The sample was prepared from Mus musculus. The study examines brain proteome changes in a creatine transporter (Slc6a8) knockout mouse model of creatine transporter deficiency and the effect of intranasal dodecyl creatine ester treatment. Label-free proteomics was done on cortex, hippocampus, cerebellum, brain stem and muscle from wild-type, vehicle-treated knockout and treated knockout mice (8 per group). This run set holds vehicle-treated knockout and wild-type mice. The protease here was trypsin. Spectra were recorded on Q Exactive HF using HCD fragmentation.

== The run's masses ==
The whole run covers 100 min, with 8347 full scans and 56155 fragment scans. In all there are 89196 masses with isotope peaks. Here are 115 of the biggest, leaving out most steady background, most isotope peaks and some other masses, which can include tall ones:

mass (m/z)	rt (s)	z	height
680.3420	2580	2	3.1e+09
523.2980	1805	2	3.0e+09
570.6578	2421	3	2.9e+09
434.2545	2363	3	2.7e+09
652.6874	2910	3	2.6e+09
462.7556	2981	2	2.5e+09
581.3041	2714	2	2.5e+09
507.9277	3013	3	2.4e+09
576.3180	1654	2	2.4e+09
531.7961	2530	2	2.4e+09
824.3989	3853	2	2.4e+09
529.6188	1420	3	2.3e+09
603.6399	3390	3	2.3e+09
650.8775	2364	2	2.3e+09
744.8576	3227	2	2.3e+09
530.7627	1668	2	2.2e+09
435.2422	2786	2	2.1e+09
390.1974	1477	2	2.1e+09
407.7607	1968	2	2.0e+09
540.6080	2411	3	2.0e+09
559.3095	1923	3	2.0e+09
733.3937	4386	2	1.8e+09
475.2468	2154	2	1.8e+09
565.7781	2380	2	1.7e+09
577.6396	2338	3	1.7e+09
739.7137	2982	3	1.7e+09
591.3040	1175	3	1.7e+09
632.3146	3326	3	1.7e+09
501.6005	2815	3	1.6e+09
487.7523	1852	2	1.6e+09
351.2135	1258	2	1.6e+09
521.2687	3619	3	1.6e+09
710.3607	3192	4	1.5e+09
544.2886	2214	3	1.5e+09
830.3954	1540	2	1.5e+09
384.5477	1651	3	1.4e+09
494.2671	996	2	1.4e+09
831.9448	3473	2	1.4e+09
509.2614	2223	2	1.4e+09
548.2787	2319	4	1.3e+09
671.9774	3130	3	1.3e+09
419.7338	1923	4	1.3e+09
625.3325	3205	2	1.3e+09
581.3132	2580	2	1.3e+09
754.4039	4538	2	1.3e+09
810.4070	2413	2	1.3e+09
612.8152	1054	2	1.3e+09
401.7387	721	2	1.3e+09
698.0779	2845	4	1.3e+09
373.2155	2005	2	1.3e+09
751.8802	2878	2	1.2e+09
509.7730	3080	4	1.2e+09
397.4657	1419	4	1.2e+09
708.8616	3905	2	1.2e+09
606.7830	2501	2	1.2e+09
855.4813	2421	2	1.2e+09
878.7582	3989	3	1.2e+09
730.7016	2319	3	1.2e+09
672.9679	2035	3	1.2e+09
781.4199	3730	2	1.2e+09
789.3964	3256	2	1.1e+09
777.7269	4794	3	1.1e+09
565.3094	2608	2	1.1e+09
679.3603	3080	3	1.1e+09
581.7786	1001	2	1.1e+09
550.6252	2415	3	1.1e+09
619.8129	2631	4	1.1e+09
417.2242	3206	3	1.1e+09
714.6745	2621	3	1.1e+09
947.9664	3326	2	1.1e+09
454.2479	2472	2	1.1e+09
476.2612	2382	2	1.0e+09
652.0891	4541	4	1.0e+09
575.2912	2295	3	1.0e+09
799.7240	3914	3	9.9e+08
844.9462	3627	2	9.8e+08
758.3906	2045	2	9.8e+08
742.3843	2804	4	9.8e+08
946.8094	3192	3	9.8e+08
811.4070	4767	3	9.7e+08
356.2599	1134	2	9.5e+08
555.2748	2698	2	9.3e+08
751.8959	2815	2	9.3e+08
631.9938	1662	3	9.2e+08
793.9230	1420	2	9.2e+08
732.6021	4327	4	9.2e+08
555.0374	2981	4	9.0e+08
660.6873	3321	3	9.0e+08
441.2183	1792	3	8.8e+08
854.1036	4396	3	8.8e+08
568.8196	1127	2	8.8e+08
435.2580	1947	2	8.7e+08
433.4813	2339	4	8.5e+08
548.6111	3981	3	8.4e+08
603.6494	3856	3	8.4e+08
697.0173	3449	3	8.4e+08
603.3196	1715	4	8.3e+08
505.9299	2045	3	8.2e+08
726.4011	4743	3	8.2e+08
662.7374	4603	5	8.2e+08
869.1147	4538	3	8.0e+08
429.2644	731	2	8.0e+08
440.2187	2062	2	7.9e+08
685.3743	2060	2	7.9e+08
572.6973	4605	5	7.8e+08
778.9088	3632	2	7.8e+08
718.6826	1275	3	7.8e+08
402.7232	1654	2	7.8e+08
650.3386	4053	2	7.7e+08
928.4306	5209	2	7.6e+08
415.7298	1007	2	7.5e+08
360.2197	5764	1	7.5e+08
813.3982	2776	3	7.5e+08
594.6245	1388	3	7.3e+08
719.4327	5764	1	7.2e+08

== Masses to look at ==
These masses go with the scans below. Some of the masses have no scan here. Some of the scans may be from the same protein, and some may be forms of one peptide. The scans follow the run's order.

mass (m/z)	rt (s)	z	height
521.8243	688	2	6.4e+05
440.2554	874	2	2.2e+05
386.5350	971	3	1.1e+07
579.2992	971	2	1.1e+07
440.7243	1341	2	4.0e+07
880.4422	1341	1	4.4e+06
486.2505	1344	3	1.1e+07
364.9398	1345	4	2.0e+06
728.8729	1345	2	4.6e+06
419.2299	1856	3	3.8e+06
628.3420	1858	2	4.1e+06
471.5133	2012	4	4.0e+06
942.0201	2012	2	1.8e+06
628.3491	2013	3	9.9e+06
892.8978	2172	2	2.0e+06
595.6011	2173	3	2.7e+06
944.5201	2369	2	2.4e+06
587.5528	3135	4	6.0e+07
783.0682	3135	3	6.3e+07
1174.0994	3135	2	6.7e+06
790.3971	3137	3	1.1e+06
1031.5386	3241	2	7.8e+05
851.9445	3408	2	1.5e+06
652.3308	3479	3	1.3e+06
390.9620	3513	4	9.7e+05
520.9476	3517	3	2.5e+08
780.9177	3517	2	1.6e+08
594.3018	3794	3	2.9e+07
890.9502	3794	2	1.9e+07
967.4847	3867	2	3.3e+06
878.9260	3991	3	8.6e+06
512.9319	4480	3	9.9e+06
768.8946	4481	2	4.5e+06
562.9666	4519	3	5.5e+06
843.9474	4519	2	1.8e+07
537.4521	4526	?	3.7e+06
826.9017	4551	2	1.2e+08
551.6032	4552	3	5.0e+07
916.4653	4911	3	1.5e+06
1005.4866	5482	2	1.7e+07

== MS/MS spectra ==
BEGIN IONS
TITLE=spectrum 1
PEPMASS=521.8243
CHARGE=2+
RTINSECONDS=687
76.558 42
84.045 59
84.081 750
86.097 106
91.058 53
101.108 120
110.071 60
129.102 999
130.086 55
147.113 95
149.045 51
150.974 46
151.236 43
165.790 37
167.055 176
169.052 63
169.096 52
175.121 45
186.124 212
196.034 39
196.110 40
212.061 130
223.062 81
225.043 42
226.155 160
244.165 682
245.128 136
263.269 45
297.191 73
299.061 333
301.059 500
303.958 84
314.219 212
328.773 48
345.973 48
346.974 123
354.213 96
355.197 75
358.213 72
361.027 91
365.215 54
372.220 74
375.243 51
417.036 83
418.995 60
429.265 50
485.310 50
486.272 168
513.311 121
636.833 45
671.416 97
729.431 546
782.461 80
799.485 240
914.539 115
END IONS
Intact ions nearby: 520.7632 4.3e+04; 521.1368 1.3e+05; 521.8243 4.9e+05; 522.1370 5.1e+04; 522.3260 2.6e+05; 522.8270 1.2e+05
Call: KGKPFIQPK, probability 0.99
Protein: Tropomodulin-4 (Tmod4, Q9JLH8)
Fragment annotation:
y1 147.113
y2 244.165
y3 372.220
y4 485.310
y6 729.431
y6^2+ 365.215
y7^2+ 429.265
y8 914.539
b2 186.124
b3 314.219
b6 671.416
b7 799.485
y1-18 129.102
y1-17 130.086
y2-18 226.155
y3-18 354.213
y3-17 355.197
b2-17 169.096
b3-17 297.191
b7-17 782.461
a1 101.108
precursor-17^2+ 513.311
int PFI 358.213
int PFIQ 486.272
Q-17 immonium 84.045
K-17 immonium 84.081
L/I immonium 86.097

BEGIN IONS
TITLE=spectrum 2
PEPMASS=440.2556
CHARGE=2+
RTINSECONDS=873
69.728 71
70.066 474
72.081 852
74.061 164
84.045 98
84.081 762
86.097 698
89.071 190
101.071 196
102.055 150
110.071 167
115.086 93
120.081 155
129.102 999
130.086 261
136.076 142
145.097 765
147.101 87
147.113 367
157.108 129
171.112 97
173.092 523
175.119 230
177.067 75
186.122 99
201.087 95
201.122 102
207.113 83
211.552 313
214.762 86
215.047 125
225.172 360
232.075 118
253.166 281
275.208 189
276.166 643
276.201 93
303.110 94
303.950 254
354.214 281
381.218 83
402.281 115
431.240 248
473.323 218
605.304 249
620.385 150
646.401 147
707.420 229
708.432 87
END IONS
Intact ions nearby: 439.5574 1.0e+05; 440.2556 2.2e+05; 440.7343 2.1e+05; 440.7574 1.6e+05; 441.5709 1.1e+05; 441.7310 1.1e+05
Call: TASFAVRK, probability 0.99
Protein: Sorting and assembly machinery component 50 homolog (Samm50, Q8BGH2)
Fragment annotation:
y1 147.113
y3 402.281
y4 473.323
y5 620.385
y6 707.420
y6^2+ 354.214
b2 173.092
y1-18 129.102
y1-17 130.086
y7-17^2+ 381.218
a1 74.061
a2 145.097
V immonium 72.081
K-17 immonium 84.081
F immonium 120.081

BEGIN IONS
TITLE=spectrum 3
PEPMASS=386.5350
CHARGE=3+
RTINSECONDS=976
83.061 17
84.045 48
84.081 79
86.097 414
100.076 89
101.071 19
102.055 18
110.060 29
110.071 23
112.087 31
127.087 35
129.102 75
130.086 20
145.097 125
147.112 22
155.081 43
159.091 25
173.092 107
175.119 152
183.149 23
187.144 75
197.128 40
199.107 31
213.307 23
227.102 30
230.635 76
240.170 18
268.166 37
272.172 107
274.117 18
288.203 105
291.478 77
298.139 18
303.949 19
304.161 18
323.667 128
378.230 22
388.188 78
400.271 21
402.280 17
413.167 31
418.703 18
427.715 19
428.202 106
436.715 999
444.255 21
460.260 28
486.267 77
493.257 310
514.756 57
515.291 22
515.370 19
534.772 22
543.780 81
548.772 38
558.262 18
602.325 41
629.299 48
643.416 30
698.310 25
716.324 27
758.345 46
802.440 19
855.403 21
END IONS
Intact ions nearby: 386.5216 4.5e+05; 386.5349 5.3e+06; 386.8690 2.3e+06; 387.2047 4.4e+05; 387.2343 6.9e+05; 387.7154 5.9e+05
Call: ATLPEADRER, probability 0.99
Protein: Alpha-actinin-3 (Actn3, O88990)
Fragment annotation:
y1 175.119
y2 304.161
y3 460.260
y3^2+ 230.635
y5^2+ 323.667
y6^2+ 388.188
y7^2+ 436.715
y7^3+ 291.478
y8^2+ 493.257
y9^2+ 543.780
b2 173.092
y4-17 558.262
y5-17 629.299
y6-17 758.345
y7-17 855.403
y7-17^2+ 428.202
y9-18^2+ 534.772
b2-18 155.081
b3-18 268.166
a2 145.097
int PE-28 199.107
int PE 227.102
int PEA 298.139
int PEAD 413.167
int PEADRE 698.310
E-18 immonium 84.045
L/I immonium 86.097
E immonium 102.055
R-17 immonium 112.087

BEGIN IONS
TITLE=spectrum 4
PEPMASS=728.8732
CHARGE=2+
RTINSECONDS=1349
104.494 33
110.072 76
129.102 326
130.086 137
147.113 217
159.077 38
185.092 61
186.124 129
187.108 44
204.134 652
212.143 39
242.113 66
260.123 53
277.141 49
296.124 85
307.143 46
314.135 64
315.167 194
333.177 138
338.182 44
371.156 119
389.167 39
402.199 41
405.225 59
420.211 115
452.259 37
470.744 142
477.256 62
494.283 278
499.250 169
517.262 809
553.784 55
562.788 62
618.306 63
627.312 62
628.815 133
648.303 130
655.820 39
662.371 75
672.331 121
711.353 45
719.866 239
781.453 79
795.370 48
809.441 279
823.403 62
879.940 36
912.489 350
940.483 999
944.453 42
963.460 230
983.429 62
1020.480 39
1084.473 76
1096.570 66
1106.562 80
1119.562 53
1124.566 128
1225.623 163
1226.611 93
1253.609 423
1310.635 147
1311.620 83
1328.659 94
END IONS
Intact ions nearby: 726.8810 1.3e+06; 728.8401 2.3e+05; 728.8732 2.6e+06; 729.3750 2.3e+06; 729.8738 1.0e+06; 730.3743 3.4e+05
Call: LSHRPAFMPSEGK, probability 0.99
Protein: Alpha-actinin-3 (Actn3, O88990)
Fragment annotation:
y1 147.113
y2 204.134
y3 333.177
y4 420.211
y5 517.262
y6 648.303
y7 795.370
y9 963.460
y10 1119.562
y11^2+ 628.815
y12^2+ 672.331
b3 338.182
b4 494.283
b6 662.371
b7 809.441
b7^2+ 405.225
b8 940.483
b8^2+ 470.744
b10 1124.566
b10^2+ 562.788
b11 1253.609
b11^2+ 627.312
b12 1310.635
b12^2+ 655.820
y1-18 129.102
y1-17 130.086
y2-18 186.124
y2-17 187.108
y3-18 315.167
y4-18 402.199
y5-18 499.250
b4-17 477.256
b10-18 1106.562
b10-18^2+ 553.784
b11-18^2+ 618.306
a8 912.489
a10 1096.570
a11 1225.623
precursor-18^2+ 719.866
int PS 185.092
int PSE-18 296.124
int PSE 314.135
int PSEG 371.156
H immonium 110.072

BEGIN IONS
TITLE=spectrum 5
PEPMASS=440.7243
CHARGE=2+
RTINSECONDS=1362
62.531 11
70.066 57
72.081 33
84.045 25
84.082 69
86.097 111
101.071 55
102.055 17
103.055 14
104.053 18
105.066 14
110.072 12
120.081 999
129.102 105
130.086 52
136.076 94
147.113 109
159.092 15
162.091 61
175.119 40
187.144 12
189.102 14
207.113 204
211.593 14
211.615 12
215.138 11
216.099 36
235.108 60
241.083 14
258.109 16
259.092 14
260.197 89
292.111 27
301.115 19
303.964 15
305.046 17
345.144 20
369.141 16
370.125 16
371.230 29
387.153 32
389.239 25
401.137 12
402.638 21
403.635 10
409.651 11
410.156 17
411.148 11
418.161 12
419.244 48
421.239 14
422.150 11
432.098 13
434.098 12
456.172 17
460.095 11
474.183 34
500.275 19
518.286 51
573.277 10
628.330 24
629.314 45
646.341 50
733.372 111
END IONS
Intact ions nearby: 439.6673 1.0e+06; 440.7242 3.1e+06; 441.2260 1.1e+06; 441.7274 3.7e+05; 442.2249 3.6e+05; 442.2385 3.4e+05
Call: FSQEEIK, probability 0.99
Protein: Myosin regulatory light chain 11 (Myl11, P97457) (or a close relative)
Fragment annotation:
y1 147.113
y2 260.197
y3 389.239
y4 518.286
y5 646.341
y6 733.372
b2 235.108
y1-18 129.102
y1-17 130.086
y3-18 371.230
y4-18 500.275
y5-18 628.330
y5-17 629.314
a2 207.113
int SQ 216.099
int EE-18 241.083
int QE 258.109
int EE 259.092
int QEE-18 369.141
int QEE 387.153
int SQEE 474.183
E-18 immonium 84.045
K-17 immonium 84.082
L/I immonium 86.097
Q immonium 101.071
E immonium 102.055
F immonium 120.081

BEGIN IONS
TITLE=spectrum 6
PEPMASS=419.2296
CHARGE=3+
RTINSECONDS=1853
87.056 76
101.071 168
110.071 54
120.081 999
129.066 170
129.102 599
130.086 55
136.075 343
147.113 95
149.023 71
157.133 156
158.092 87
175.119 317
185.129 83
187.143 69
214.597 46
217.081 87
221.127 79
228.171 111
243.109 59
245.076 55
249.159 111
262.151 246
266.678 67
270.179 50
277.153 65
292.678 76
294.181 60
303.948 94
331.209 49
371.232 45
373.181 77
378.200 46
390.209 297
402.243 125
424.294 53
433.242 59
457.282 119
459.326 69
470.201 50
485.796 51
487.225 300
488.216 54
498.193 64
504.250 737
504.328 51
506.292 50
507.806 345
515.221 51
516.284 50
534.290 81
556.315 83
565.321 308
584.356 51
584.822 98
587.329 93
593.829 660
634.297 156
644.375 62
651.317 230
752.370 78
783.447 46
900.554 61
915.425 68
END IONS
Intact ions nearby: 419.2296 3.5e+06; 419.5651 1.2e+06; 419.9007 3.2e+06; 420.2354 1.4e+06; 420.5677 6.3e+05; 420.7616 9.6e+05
Call: VKIYTFNQSR, probability 0.98
Protein: UTP--glucose-1-phosphate uridylyltransferase (Ugp2, Q91ZJ5)
Fragment annotation:
y1 175.119
y2 262.151
y3 390.209
y4 504.250
y5 651.317
y6 752.370
y7 915.425
b2 228.171
y1-17 158.092
y3-17 373.181
y4-17 487.225
y5-17 634.297
b5-18^2+ 294.181
int NQ 243.109
int IY-28 249.159
int IY 277.153
int IYT 378.200
N immonium 87.056
Q immonium 101.071
F immonium 120.081
Y immonium 136.075

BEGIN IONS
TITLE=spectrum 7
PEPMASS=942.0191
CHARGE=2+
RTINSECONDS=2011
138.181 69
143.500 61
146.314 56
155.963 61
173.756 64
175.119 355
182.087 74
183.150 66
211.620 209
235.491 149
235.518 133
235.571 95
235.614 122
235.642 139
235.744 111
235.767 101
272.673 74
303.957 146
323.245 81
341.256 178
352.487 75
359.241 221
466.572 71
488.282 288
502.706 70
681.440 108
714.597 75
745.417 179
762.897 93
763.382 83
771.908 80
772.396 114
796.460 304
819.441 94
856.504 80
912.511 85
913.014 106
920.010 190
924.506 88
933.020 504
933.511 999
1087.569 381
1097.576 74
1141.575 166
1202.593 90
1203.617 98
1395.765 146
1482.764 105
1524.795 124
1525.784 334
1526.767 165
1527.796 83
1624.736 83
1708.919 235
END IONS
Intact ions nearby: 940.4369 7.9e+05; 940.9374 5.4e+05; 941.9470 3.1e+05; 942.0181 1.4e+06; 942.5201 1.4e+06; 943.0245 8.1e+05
Call: KLVPSRDQTLQEELAR, probability 0.90
Protein: Alpha-actinin-3 (Actn3, O88990)
Fragment annotation:
y1 175.119
y3 359.241
y4 488.282
y9 1087.569
y10 1202.593
y13^2+ 771.908
b3 341.256
b6 681.440
b7 796.460
b12 1395.765
b13 1524.795
b13^2+ 762.897
b14^2+ 819.441
b15 1708.919
y13-17 1525.784
y13-17^2+ 763.382
b3-18 323.245
precursor-18^2+ 933.020
precursor-17^2+ 933.511

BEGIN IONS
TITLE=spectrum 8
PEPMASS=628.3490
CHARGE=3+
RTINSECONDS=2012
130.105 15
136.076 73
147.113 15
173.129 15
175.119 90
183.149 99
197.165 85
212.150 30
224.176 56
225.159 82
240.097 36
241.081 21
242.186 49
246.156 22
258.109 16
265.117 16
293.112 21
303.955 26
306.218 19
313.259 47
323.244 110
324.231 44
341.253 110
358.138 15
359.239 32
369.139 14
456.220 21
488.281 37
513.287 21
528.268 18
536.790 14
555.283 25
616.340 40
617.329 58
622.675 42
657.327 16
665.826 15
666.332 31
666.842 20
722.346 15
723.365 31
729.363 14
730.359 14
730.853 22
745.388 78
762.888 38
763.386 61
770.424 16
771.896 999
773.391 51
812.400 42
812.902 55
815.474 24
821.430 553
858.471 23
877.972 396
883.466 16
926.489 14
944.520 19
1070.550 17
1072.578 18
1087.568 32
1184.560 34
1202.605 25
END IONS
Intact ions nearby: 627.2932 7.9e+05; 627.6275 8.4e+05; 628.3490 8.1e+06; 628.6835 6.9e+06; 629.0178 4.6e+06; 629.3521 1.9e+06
Same neutral mass as scan 7, in a different charge state and at about the same time. Recurring here: that scan's b3, y1, y3, y4, y9, y10 and y13^2+.
Call: KLVPSRDQTLQEELAR, probability 0.99
Protein: Alpha-actinin-3 (Actn3, O88990)
Fragment annotation:
y1 175.119
y2 246.156
y3 359.239
y4 488.281
y5 617.329
y6 745.388
y7 858.471
y9 1087.568
y10 1202.605
y12^2+ 723.365
y13^2+ 771.896
y14^2+ 821.430
y15^2+ 877.972
b2 242.186
b3 341.253
b9^2+ 513.287
y9-17 1070.550
y13-18^2+ 762.888
y13-17^2+ 763.386
b2-18 224.176
b2-17 225.159
b3-18 323.244
b3-17 324.231
a3 313.259
precursor-17^3+ 622.675
int PSRD 456.220
Probable second peptide in the scan: EQYEEEQEAKAELQR (3+), giving b2 258.109, y5 616.340, y7 815.474, y8 944.520, y9 1072.578

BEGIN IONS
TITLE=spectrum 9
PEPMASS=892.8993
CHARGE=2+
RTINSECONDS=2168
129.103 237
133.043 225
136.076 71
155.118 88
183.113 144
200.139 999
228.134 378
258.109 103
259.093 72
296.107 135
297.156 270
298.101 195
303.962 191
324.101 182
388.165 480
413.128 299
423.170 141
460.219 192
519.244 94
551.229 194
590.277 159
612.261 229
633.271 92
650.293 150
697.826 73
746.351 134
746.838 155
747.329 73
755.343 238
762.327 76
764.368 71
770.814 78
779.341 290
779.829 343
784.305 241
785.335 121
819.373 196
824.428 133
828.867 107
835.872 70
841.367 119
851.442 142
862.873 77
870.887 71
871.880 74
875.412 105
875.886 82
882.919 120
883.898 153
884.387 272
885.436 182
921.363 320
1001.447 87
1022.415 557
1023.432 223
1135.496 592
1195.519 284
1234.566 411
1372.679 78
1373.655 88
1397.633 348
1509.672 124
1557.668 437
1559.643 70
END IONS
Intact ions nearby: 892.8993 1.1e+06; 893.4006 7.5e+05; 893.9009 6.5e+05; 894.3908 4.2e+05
Call: NIC(cam)YVITHGDAKDQE, carrying a sodium ion in place of a proton (+21.982 Da) at an undetermined site, probability 0.90
Protein: Myosin regulatory light chain 11 (Myl11, P97457)
Fragment annotation:
y4 519.244
y5 590.277
y7 784.305
y8 921.363
y9 1022.415
y10 1135.496
y11 1234.566
y12 1397.633
y13 1557.668
y13^2+ 779.341
y14^2+ 835.872
b2 228.134
b3 388.165
b4 551.229
b5 650.293
b10 1195.519
b12^2+ 697.826
b13 1509.672
b13^2+ 755.343
b14^2+ 819.373
y2-18 258.109
y2-17 259.093
y13-17^2+ 770.814
b5-17 633.271
b6-17 746.351
b13-17^2+ 746.838
a2 200.139
precursor-18^2+ 883.898
precursor-17^2+ 884.387
int C(cam)Y-28 296.107
int C(cam)Y 324.101
int C(cam)YV 423.170
C(cam) immonium 133.043
Y immonium 136.076

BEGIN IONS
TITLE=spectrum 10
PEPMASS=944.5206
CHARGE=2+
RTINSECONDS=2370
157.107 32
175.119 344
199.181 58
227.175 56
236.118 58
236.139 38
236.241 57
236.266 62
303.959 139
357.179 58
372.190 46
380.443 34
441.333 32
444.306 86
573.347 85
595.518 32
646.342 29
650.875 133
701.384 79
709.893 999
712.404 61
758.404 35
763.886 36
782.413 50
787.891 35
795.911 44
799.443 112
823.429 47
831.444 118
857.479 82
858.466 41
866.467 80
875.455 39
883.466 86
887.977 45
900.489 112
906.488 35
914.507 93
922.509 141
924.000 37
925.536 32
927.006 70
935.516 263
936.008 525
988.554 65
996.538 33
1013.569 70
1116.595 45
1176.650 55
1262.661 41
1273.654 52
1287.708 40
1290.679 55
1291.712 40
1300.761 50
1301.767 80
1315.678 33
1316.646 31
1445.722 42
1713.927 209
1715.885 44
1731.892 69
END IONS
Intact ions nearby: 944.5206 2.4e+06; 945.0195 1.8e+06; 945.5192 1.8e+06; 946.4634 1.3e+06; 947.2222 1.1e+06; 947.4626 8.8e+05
Call: ILAGDKNYITPEELRR, probability 0.99
Protein: Alpha-actinin-3 (Actn3, O88990)
Fragment annotation:
y1 175.119
y3 444.306
y4 573.347
y6 799.443
y7 900.489
y8 1013.569
y9 1176.650
y10 1290.679
y11^2+ 709.893
y13^2+ 795.911
y14^2+ 831.444
y15^2+ 887.977
b2 227.175
b7 712.404
b8 875.455
b9 988.554
b12 1315.678
b15 1713.927
b15^2+ 857.479
y1-18 157.107
y6-17 782.413
y7-17 883.466
y8-17 996.538
y10-17 1273.654
y11-17^2+ 701.384
y12-18^2+ 758.404
a2 199.181
precursor-18^2+ 935.516
precursor-17^2+ 936.008
int LAGD 357.179
int AGDK 372.190

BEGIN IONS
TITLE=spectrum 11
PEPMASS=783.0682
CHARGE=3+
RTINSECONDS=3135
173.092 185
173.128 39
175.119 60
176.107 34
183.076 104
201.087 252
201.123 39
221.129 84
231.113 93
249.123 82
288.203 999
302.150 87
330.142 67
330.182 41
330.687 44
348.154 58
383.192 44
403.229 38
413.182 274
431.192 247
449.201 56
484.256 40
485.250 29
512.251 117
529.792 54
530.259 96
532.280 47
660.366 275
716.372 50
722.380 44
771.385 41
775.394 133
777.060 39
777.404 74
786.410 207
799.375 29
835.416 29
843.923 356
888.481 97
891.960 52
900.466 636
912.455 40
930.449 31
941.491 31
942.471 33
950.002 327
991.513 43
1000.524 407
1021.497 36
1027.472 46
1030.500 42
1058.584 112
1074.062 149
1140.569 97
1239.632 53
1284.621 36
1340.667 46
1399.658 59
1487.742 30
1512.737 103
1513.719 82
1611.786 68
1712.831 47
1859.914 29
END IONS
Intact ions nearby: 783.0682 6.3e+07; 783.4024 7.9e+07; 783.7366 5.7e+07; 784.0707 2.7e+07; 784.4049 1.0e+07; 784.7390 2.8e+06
Call: EAFTVIDQNRDGIIDKEDLR, probability 0.99
Protein: Myosin regulatory light chain 11 (Myl11, P97457)
Fragment annotation:
y1 175.119
y2 288.203
y3 403.229
y5 660.366
y5^2+ 330.687
y6 775.394
y7 888.481
y9 1058.584
y9^2+ 529.792
y12^2+ 722.380
y13^2+ 786.410
y14^2+ 843.923
y15^2+ 900.466
y16^2+ 950.002
y17^2+ 1000.524
y18^2+ 1074.062
y18^3+ 716.372
b2 201.087
b3 348.154
b4 449.201
b18^2+ 1030.500
y16-17^2+ 941.491
y17-18^2+ 991.513
b2-18 183.076
b3-18 330.142
b4-18 431.192
b5-18 530.259
b15-18^2+ 835.416
b18-18^2+ 1021.497
a2 173.092
precursor-18^3+ 777.060
int TV-28 173.128
int TV 201.123
int FT-28 221.129
int FT-18 231.113
int FT 249.123

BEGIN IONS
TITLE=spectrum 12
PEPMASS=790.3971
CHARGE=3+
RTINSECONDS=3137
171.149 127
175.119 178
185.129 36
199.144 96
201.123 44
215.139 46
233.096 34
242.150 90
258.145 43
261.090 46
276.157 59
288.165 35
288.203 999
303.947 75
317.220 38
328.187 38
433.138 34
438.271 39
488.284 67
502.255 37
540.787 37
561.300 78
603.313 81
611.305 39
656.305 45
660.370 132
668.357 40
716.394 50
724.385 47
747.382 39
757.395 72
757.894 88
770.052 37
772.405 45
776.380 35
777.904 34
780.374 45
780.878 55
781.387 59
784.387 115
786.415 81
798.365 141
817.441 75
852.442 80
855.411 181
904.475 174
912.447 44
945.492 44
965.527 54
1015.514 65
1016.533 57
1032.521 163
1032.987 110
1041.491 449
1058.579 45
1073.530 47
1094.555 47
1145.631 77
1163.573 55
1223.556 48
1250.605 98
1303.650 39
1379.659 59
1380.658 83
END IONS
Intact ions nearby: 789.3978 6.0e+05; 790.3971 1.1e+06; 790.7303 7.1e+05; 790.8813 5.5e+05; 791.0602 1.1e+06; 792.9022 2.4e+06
Call: EAFTVIDQNRDGIIDKEDLR and a sodium ion in place of a proton (+21.982 Da), position not fixed by the fragments, probability 0.40
Protein: Myosin regulatory light chain 11 (Myl11, P97457), if the peptide is right
Fragment annotation:
y1 175.119
y2 288.203
y5 660.370
y9 1058.579
y13^2+ 786.415
y19^3+ 747.382
b7 798.365
b11^2+ 656.305
b15^2+ 855.411
b18^2+ 1041.491
y13-17^2+ 777.904
b18-17^2+ 1032.987
precursor-18^3+ 784.387
int TV 201.123
int KE 258.145

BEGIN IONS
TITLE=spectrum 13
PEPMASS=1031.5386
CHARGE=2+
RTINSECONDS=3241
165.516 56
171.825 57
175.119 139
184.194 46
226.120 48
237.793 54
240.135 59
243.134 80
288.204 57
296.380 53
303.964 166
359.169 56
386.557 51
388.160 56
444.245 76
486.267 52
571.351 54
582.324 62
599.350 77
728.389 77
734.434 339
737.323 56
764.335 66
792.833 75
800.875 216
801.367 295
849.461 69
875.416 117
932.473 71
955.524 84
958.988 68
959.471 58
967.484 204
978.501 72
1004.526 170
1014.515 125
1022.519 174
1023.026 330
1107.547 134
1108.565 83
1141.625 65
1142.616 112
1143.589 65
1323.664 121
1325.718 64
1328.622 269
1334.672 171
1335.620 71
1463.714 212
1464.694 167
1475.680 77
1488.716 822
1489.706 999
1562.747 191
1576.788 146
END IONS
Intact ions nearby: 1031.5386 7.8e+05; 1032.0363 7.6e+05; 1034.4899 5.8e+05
Call: KAGTQIENIEEDFRNGLK, probability 0.90
Protein: Alpha-actinin-3 (Actn3, O88990) (or a close relative)
Fragment annotation:
y6 734.434
y7 849.461
y8 978.501
y9 1107.547
y11 1334.672
y12 1463.714
y13 1576.788
y17^2+ 967.484
b5 486.267
b6 599.350
b7 728.389
b9 955.524
b12 1328.622
b13 1475.680
y17-17^2+ 958.988
b3-17 240.135
b6-17 582.324
precursor-18^2+ 1022.519
precursor-17^2+ 1023.026

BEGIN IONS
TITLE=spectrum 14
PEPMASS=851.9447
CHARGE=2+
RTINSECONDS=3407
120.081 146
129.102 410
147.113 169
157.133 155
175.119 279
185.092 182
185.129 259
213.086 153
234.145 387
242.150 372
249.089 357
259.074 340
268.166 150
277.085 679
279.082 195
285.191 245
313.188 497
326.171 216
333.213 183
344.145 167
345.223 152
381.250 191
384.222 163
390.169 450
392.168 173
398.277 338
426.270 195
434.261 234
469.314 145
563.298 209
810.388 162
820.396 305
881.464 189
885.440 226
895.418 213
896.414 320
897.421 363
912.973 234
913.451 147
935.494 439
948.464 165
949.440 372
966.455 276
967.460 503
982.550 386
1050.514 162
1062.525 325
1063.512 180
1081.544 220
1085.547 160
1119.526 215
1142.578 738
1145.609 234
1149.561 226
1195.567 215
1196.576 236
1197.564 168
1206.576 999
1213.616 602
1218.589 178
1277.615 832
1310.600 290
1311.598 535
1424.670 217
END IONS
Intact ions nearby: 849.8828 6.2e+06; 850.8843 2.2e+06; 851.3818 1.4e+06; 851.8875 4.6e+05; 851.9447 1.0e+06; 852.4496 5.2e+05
Call: LAAGLAGSLEEQM(ox)AGLR, probability 0.98
Protein: Alpha-actinin-3 (Actn3, O88990)
Fragment annotation:
y1 175.119
y3 345.223
y5 563.298
y7 820.396
y8 949.440
y9 1062.525
y10 1149.561
y11 1206.576
y12 1277.615
b2 185.129
b4 313.188
b5 426.270
y8-64 885.440
y11-64 1142.578
y12-64 1213.616
a2 157.133
a4 285.191
a5 398.277
int AGL 242.150

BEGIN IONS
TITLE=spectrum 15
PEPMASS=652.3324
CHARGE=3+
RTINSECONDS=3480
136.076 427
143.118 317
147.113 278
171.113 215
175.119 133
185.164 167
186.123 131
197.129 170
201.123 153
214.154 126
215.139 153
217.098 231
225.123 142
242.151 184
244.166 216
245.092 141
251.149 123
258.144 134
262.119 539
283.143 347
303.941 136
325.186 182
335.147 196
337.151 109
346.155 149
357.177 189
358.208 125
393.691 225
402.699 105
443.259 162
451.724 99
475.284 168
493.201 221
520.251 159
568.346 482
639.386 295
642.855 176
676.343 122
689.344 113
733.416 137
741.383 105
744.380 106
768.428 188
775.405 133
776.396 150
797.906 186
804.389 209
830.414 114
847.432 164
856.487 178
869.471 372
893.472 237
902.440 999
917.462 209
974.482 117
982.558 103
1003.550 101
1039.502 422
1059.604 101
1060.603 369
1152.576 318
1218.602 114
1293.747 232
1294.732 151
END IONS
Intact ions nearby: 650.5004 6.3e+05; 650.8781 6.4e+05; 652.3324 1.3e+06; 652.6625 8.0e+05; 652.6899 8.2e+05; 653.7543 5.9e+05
Call: FNVNNTILHPEIVEC(cam)R, probability 0.99
Protein: Xaa-Pro dipeptidase (Pepd, Q11136)
Fragment annotation:
y1 175.119
y2 335.147
y5 676.343
y7 902.440
y7^2+ 451.724
y8 1039.502
y8^2+ 520.251
y9 1152.576
y13^2+ 797.906
y14^2+ 847.432
b2 262.119
b2-17 245.092
Probable second peptide in the scan: VAPEEHPTLLTEAPLNPK (3+), giving y1 147.113, b2 171.113, y2 244.166, y3 358.208, y5 568.346, y7 768.428, y8 869.471, y9 982.558, y12 1293.747

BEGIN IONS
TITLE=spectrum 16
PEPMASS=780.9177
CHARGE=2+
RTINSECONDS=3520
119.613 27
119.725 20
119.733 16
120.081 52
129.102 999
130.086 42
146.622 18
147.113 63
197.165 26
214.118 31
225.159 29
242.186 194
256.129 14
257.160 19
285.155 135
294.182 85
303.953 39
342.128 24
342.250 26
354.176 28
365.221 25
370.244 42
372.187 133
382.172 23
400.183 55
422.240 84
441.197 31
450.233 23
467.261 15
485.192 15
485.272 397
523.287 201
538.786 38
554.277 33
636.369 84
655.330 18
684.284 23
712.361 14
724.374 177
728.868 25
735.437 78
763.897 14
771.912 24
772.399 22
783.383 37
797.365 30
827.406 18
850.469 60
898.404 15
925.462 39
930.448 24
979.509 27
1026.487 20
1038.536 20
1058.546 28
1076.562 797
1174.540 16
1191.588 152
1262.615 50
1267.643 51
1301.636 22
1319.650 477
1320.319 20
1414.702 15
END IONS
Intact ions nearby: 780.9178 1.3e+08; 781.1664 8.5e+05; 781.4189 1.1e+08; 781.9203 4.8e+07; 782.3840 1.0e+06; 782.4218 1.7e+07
Call: LKGADPEDVITGAFK, probability 0.99
Protein: Myosin regulatory light chain 11 (Myl11, P97457)
Fragment annotation:
y1 147.113
y2 294.182
y3 365.221
y4 422.240
y5 523.287
y6 636.369
y7 735.437
y8 850.469
y9 979.509
y10 1076.562
y10^2+ 538.786
y11 1191.588
y12 1262.615
y13 1319.650
y14^2+ 724.374
b2 242.186
b4 370.244
b5 485.272
b9 925.462
b10 1038.536
b13 1267.643
b14 1414.702
y1-18 129.102
y1-17 130.086
y10-18 1058.546
y13-18 1301.636
b2-17 225.159
b5-18 467.261
a4 342.250
precursor-18^2+ 771.912
precursor-17^2+ 772.399
int KGA 257.160
int DPE 342.128
int KGAD 372.187
int PEDV 441.197
int PEDVIT 655.330
F immonium 120.081

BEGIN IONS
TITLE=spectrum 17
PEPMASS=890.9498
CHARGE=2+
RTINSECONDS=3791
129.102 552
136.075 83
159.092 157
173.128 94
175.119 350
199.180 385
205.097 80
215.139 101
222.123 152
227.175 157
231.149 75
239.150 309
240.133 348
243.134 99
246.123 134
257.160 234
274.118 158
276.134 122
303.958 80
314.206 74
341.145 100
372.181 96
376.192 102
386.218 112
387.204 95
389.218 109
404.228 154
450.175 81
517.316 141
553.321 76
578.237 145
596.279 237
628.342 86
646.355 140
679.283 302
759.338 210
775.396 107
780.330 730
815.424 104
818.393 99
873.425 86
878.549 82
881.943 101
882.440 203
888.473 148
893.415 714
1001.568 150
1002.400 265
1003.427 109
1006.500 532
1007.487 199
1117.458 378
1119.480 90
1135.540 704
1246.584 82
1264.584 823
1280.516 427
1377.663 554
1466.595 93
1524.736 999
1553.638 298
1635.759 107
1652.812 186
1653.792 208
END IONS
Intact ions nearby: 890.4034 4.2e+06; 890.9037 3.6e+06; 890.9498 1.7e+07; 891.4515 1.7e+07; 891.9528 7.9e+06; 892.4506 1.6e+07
Call: KQFLEELLTTQC(cam)DR, probability 0.99
Protein: Myosin regulatory light chain 11 (Myl11, P97457)
Fragment annotation:
y1 175.119
y3 450.175
y4 578.237
y5 679.283
y6 780.330
y7 893.415
y8 1006.500
y9 1135.540
y10 1264.584
y11 1377.663
y12 1524.736
y13 1652.812
b2 257.160
b3 404.228
b4 517.316
b5 646.355
b6 775.396
b7 888.473
b8 1001.568
y10-18 1246.584
y13-17 1635.759
y13-17^2+ 818.393
b2-18 239.150
b2-17 240.133
b3-18 386.218
b3-17 387.204
b5-18 628.342
precursor-18^2+ 881.943
precursor-17^2+ 882.440
int LT 215.139
int LE 243.134
int QF 276.134
int QFL 389.218
Probable second peptide in the scan: LISWYDNEYGYSNR (2+), giving b2 227.175, b3 314.206, y3 376.192, y5 596.279, y6 759.338, y9 1117.458, y10 1280.516, y11 1466.595, y12 1553.638

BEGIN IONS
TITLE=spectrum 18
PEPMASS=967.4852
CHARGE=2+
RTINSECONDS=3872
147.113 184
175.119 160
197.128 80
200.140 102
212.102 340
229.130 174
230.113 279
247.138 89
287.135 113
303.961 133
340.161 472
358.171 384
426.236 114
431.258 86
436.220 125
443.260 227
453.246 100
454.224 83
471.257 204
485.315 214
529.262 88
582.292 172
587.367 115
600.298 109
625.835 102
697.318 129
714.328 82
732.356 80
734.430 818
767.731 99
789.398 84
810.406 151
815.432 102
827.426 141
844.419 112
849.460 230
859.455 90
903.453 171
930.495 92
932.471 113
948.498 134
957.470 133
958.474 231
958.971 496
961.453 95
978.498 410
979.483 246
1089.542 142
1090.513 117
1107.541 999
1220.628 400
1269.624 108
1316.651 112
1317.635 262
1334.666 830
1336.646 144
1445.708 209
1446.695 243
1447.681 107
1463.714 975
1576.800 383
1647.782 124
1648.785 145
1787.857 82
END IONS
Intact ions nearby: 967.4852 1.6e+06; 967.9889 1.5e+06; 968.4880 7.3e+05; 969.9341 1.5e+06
Compared with scan 13, the neutral mass is about 128.11 Da lighter. Shared peaks include scan 13's y6, y7, y8, y9, y11, y12 and y13. Moved by the same mass: scan 13's b9 to 827.426 (b8 here).
Call: AGTQIENIEEDFRNGLK, probability 0.99
Protein: Alpha-actinin-3 (Actn3, O88990) (or a close relative)
Fragment annotation:
y1 147.113
y4 431.258
y5 587.367
y6 734.430
y7 849.460
y8 978.498
y9 1107.541
y10 1220.628
y11 1334.666
y12 1463.714
y12^2+ 732.356
y13 1576.800
y15^2+ 903.453
b3 230.113
b4 358.171
b5 471.257
b6 600.298
b8 827.426
b16 1787.857
y9-18 1089.542
y9-17 1090.513
y11-18 1316.651
y11-17 1317.635
y12-18 1445.708
y12-17 1446.695
y14-17^2+ 844.419
b3-18 212.102
b4-18 340.161
b5-18 453.246
b5-17 454.224
b6-18 582.292
b7-17 697.318
b8-17 810.406
a5 443.260
precursor-18^2+ 958.474
precursor-17^2+ 958.971
int GTQ 287.135

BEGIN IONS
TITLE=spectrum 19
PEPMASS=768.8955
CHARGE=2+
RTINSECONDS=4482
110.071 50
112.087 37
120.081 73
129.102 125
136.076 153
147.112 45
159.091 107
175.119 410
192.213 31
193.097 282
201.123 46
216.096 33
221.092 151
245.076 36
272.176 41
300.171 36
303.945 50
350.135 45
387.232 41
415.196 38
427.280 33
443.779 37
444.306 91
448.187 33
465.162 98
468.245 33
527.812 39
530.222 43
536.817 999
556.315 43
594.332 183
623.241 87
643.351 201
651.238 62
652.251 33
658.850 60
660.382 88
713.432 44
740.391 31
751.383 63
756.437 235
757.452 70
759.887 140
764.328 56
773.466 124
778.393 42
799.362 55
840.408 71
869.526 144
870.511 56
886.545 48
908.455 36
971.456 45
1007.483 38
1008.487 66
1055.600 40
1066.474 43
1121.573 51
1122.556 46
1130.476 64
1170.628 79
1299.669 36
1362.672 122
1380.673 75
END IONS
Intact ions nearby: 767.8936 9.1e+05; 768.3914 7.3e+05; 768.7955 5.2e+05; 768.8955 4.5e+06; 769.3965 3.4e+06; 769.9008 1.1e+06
Call: GYEDWLLSEIRR, probability 0.99
Protein: Alpha-actinin-3 (Actn3, O88990)
Fragment annotation:
y1 175.119
y3 444.306
y5 660.382
y6 773.466
y6^2+ 387.232
y7 886.545
y7^2+ 443.779
y8^2+ 536.817
y9^2+ 594.332
y10^2+ 658.850
y11^2+ 740.391
b2 221.092
b3 350.135
b4 465.162
b5 651.238
b6 764.328
b11 1362.672
y3-17 427.280
y4-17 556.315
y5-17 643.351
y6-17 756.437
y7-17 869.526
y8-17 1055.600
y8-18^2+ 527.812
y9-17 1170.628
y10-17 1299.669
a2 193.097
precursor-18^2+ 759.887
int LS 201.123
int ED 245.076
int WL-28 272.176
int WL 300.171
int DWL 415.196
R-17 immonium 112.087
Y immonium 136.076
W immonium 159.091

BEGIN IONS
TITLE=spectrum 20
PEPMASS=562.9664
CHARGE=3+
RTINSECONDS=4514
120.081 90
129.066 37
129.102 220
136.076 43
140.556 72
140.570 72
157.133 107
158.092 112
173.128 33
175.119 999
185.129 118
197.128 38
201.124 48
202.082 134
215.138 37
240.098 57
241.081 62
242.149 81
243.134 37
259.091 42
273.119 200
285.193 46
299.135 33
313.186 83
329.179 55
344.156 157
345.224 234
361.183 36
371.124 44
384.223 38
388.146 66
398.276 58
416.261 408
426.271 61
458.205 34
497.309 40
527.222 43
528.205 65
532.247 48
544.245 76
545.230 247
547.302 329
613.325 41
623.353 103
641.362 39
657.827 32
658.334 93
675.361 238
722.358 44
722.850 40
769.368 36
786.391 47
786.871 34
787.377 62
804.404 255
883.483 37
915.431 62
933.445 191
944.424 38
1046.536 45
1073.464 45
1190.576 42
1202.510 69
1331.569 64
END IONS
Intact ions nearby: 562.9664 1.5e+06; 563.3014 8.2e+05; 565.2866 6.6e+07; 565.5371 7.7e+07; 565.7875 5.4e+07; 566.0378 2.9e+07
Compared with scan 14, the neutral mass is about 16.00 Da lighter. The peaks in common include scan 14's b2, b4, b5, y1 and y3. Moved by the same mass: that scan's y5 to 547.302, y7 to 804.404, y8 to 933.445, y9 to 1046.536, y11 to 1190.576.
Call: LAAGLAGSLEEQMAGLR, probability 0.99
Protein: Alpha-actinin-3 (Actn3, O88990)
Fragment annotation:
y1 175.119
y3 345.224
y4 416.261
y5 547.302
y6 675.361
y7 804.404
y8 933.445
y9 1046.536
y11 1190.576
b2 185.129
b4 313.186
b5 426.271
b6 497.309
b8 641.362
b10 883.483
y1-17 158.092
y6-17 658.334
y7-18 786.391
y7-17 787.377
y8-18 915.431
b8-18 623.353
a2 157.133
a4 285.193
a5 398.276
int AG 129.066
int SL-28 173.128
int SL 201.124
int LE-28 215.138
int EE-18 241.081
int AGL 242.149
int LE 243.134
int EE 259.091

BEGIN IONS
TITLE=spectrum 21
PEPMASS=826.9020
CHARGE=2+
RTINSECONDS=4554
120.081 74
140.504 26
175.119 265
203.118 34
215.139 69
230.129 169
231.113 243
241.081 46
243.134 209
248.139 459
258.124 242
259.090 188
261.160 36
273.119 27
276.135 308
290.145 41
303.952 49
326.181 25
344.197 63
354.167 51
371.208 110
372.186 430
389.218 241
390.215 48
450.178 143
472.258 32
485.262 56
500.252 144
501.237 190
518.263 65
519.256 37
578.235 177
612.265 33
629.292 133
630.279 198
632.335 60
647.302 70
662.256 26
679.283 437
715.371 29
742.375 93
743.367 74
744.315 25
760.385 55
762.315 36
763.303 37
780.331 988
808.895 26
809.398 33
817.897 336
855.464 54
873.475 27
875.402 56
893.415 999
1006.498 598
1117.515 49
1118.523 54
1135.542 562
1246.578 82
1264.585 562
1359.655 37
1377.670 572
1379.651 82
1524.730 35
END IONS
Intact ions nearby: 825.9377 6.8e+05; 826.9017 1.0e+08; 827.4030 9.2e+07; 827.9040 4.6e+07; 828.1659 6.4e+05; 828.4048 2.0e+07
Against scan 17, the neutral mass is about 128.10 Da lighter. The peaks in common include scan 17's y5, y6, y7, y8, y9, y10, y11 and y12. Shifted by that mass: that scan's b3 to 276.135 (b2 here), b4 to 389.218 (b3 here), b5 to 518.263 (b4 here), b6 to 647.302 (b5 here), b7 to 760.385 (b6 here).
Call: QFLEELLTTQC(cam)DR, probability 0.99
Protein: Myosin regulatory light chain 11 (Myl11, P97457)
Fragment annotation:
y1 175.119
y2 290.145
y3 450.178
y4 578.235
y5 679.283
y6 780.331
y7 893.415
y8 1006.498
y9 1135.542
y10 1264.585
y11 1377.670
y12 1524.730
b2 276.135
b3 389.218
b4 518.263
b5 647.302
b6 760.385
b7 873.475
y2-17 273.119
y5-17 662.256
y6-18 762.315
y6-17 763.303
y7-18 875.402
y9-17 1118.523
y10-18 1246.578
y11-18 1359.655
b2-18 258.124
b3-18 371.208
b4-18 500.252
b4-17 501.237
b5-18 629.292
b5-17 630.279
b6-18 742.375
b6-17 743.367
b7-18 855.464
a2 248.139
precursor-18^2+ 817.897
int LT 215.139
int LE 243.134
int FL 261.160
int LEEL 485.262
F immonium 120.081

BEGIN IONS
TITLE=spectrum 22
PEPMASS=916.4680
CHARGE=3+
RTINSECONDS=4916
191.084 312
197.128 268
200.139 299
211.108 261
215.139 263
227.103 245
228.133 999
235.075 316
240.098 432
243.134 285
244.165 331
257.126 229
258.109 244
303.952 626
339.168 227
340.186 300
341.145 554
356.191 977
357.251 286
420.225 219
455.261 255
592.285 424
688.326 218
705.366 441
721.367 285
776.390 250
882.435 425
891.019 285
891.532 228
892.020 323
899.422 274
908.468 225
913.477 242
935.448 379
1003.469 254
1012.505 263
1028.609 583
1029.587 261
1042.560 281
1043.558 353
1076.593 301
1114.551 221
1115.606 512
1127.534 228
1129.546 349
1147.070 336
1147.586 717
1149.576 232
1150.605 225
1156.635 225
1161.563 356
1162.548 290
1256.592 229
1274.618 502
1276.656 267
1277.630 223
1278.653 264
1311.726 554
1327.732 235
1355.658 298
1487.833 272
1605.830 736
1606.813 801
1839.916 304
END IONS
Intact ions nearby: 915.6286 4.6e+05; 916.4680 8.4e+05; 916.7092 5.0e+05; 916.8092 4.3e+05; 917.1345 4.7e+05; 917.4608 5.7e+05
Call: VQQVPENISFPAEEEKILEFWSK, probability 0.90
Protein: Isoleucine--tRNA ligase, cytoplasmic (Iars1, Q8BU30)
Fragment annotation:
y3 420.225
y13 1605.830
y15 1839.916
y19^2+ 1147.070
b2 228.133
b3 356.191
b4 455.261
b8 908.468
b2-17 211.108
b3-17 339.168
a2 200.139
int PEN 341.145
int PENISF 688.326

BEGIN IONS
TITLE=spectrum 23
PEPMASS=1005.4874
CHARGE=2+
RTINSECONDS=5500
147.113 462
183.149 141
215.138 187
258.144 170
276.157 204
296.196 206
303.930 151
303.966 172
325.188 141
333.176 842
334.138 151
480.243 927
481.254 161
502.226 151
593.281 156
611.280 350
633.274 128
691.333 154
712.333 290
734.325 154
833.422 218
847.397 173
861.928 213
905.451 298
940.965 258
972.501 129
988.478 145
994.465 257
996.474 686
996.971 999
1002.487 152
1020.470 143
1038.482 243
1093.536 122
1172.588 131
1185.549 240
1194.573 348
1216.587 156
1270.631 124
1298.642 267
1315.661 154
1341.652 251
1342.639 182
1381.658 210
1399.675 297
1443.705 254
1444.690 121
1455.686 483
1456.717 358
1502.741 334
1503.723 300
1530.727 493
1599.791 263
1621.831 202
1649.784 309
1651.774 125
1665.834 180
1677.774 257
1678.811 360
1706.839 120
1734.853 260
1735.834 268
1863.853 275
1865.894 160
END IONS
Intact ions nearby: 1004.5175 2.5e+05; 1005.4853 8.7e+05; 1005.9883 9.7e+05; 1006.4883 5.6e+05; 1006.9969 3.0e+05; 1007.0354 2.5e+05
Call: unknown

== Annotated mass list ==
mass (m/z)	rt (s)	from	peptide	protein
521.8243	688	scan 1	KGKPFIQPK	Tmod4
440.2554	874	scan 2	TASFAVRK	Samm50
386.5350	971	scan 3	ATLPEADRER	Actn3
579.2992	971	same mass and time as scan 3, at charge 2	ATLPEADRER	Actn3
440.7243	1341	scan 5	FSQEEIK	Myl11 (or a close relative)
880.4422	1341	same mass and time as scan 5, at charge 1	FSQEEIK	Myl11 (or a close relative)
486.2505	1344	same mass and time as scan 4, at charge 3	LSHRPAFMPSEGK	Actn3
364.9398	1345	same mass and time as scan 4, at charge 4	LSHRPAFMPSEGK	Actn3
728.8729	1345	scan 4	LSHRPAFMPSEGK	Actn3
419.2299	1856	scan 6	VKIYTFNQSR	Ugp2
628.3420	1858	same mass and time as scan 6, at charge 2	VKIYTFNQSR	Ugp2
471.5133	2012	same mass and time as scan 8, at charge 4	KLVPSRDQTLQEELAR	Actn3
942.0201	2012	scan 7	KLVPSRDQTLQEELAR	Actn3
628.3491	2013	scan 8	KLVPSRDQTLQEELAR	Actn3
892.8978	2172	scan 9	NIC(cam)YVITHGDAKDQE, carrying a sodium ion in place of a proton (+21.982 Da) at an undetermined site	Myl11
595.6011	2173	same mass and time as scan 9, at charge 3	NIC(cam)YVITHGDAKDQE plus a sodium ion in place of a proton (+21.982 Da), site not determined	Myl11
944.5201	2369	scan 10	ILAGDKNYITPEELRR	Actn3
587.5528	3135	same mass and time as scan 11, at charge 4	EAFTVIDQNRDGIIDKEDLR	Myl11
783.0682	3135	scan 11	EAFTVIDQNRDGIIDKEDLR	Myl11
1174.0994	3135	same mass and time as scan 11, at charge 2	EAFTVIDQNRDGIIDKEDLR	Myl11
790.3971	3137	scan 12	EAFTVIDQNRDGIIDKEDLR + a sodium ion in place of a proton (+21.982 Da) (site open) (only a guess)	Myl11, if the peptide is right
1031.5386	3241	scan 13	KAGTQIENIEEDFRNGLK	Actn3 (or a close relative)
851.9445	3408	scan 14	LAAGLAGSLEEQM(ox)AGLR	Actn3
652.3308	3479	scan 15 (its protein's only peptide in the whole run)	FNVNNTILHPEIVEC(cam)R	Pepd (rests on one peptide)
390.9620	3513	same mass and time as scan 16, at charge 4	LKGADPEDVITGAFK	Myl11
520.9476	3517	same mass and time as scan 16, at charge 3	LKGADPEDVITGAFK	Myl11
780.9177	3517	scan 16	LKGADPEDVITGAFK	Myl11
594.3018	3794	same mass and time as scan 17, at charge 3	KQFLEELLTTQC(cam)DR	Myl11
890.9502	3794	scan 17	KQFLEELLTTQC(cam)DR	Myl11
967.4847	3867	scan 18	AGTQIENIEEDFRNGLK	Actn3 (or a close relative)
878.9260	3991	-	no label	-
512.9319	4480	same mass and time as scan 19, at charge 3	GYEDWLLSEIRR	Actn3
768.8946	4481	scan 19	GYEDWLLSEIRR	Actn3
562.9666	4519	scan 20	LAAGLAGSLEEQMAGLR	Actn3
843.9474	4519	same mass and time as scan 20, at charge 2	LAAGLAGSLEEQMAGLR	Actn3
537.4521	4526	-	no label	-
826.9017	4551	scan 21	QFLEELLTTQC(cam)DR	Myl11
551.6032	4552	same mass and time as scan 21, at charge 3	QFLEELLTTQC(cam)DR	Myl11
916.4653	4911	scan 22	VQQVPENISFPAEEEKILEFWSK	Iars1
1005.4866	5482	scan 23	no label	-

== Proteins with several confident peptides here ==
- Scans 3, 4, 7, 8, 10, 13, 14, 18, 19 and 20: 8 peptides of Alpha-actinin-3 (Actn3, O88990). These scans cover residues 60-77, 360-372, 390-401, 569-578, 622-637, 669-685 and 843-858 of its 900 residues. 2 of the peptides could also come from a close relative.
- Scans 5, 9, 11, 16, 17 and 21: 6 peptides of Myosin regulatory light chain 11 (Myl11, P97457). These scans cover residues 32-51, 91-105, 117-137 and 155-169 of its 169 residues. 1 of the peptides could also come from a close relative. Scan 12 may belong here too.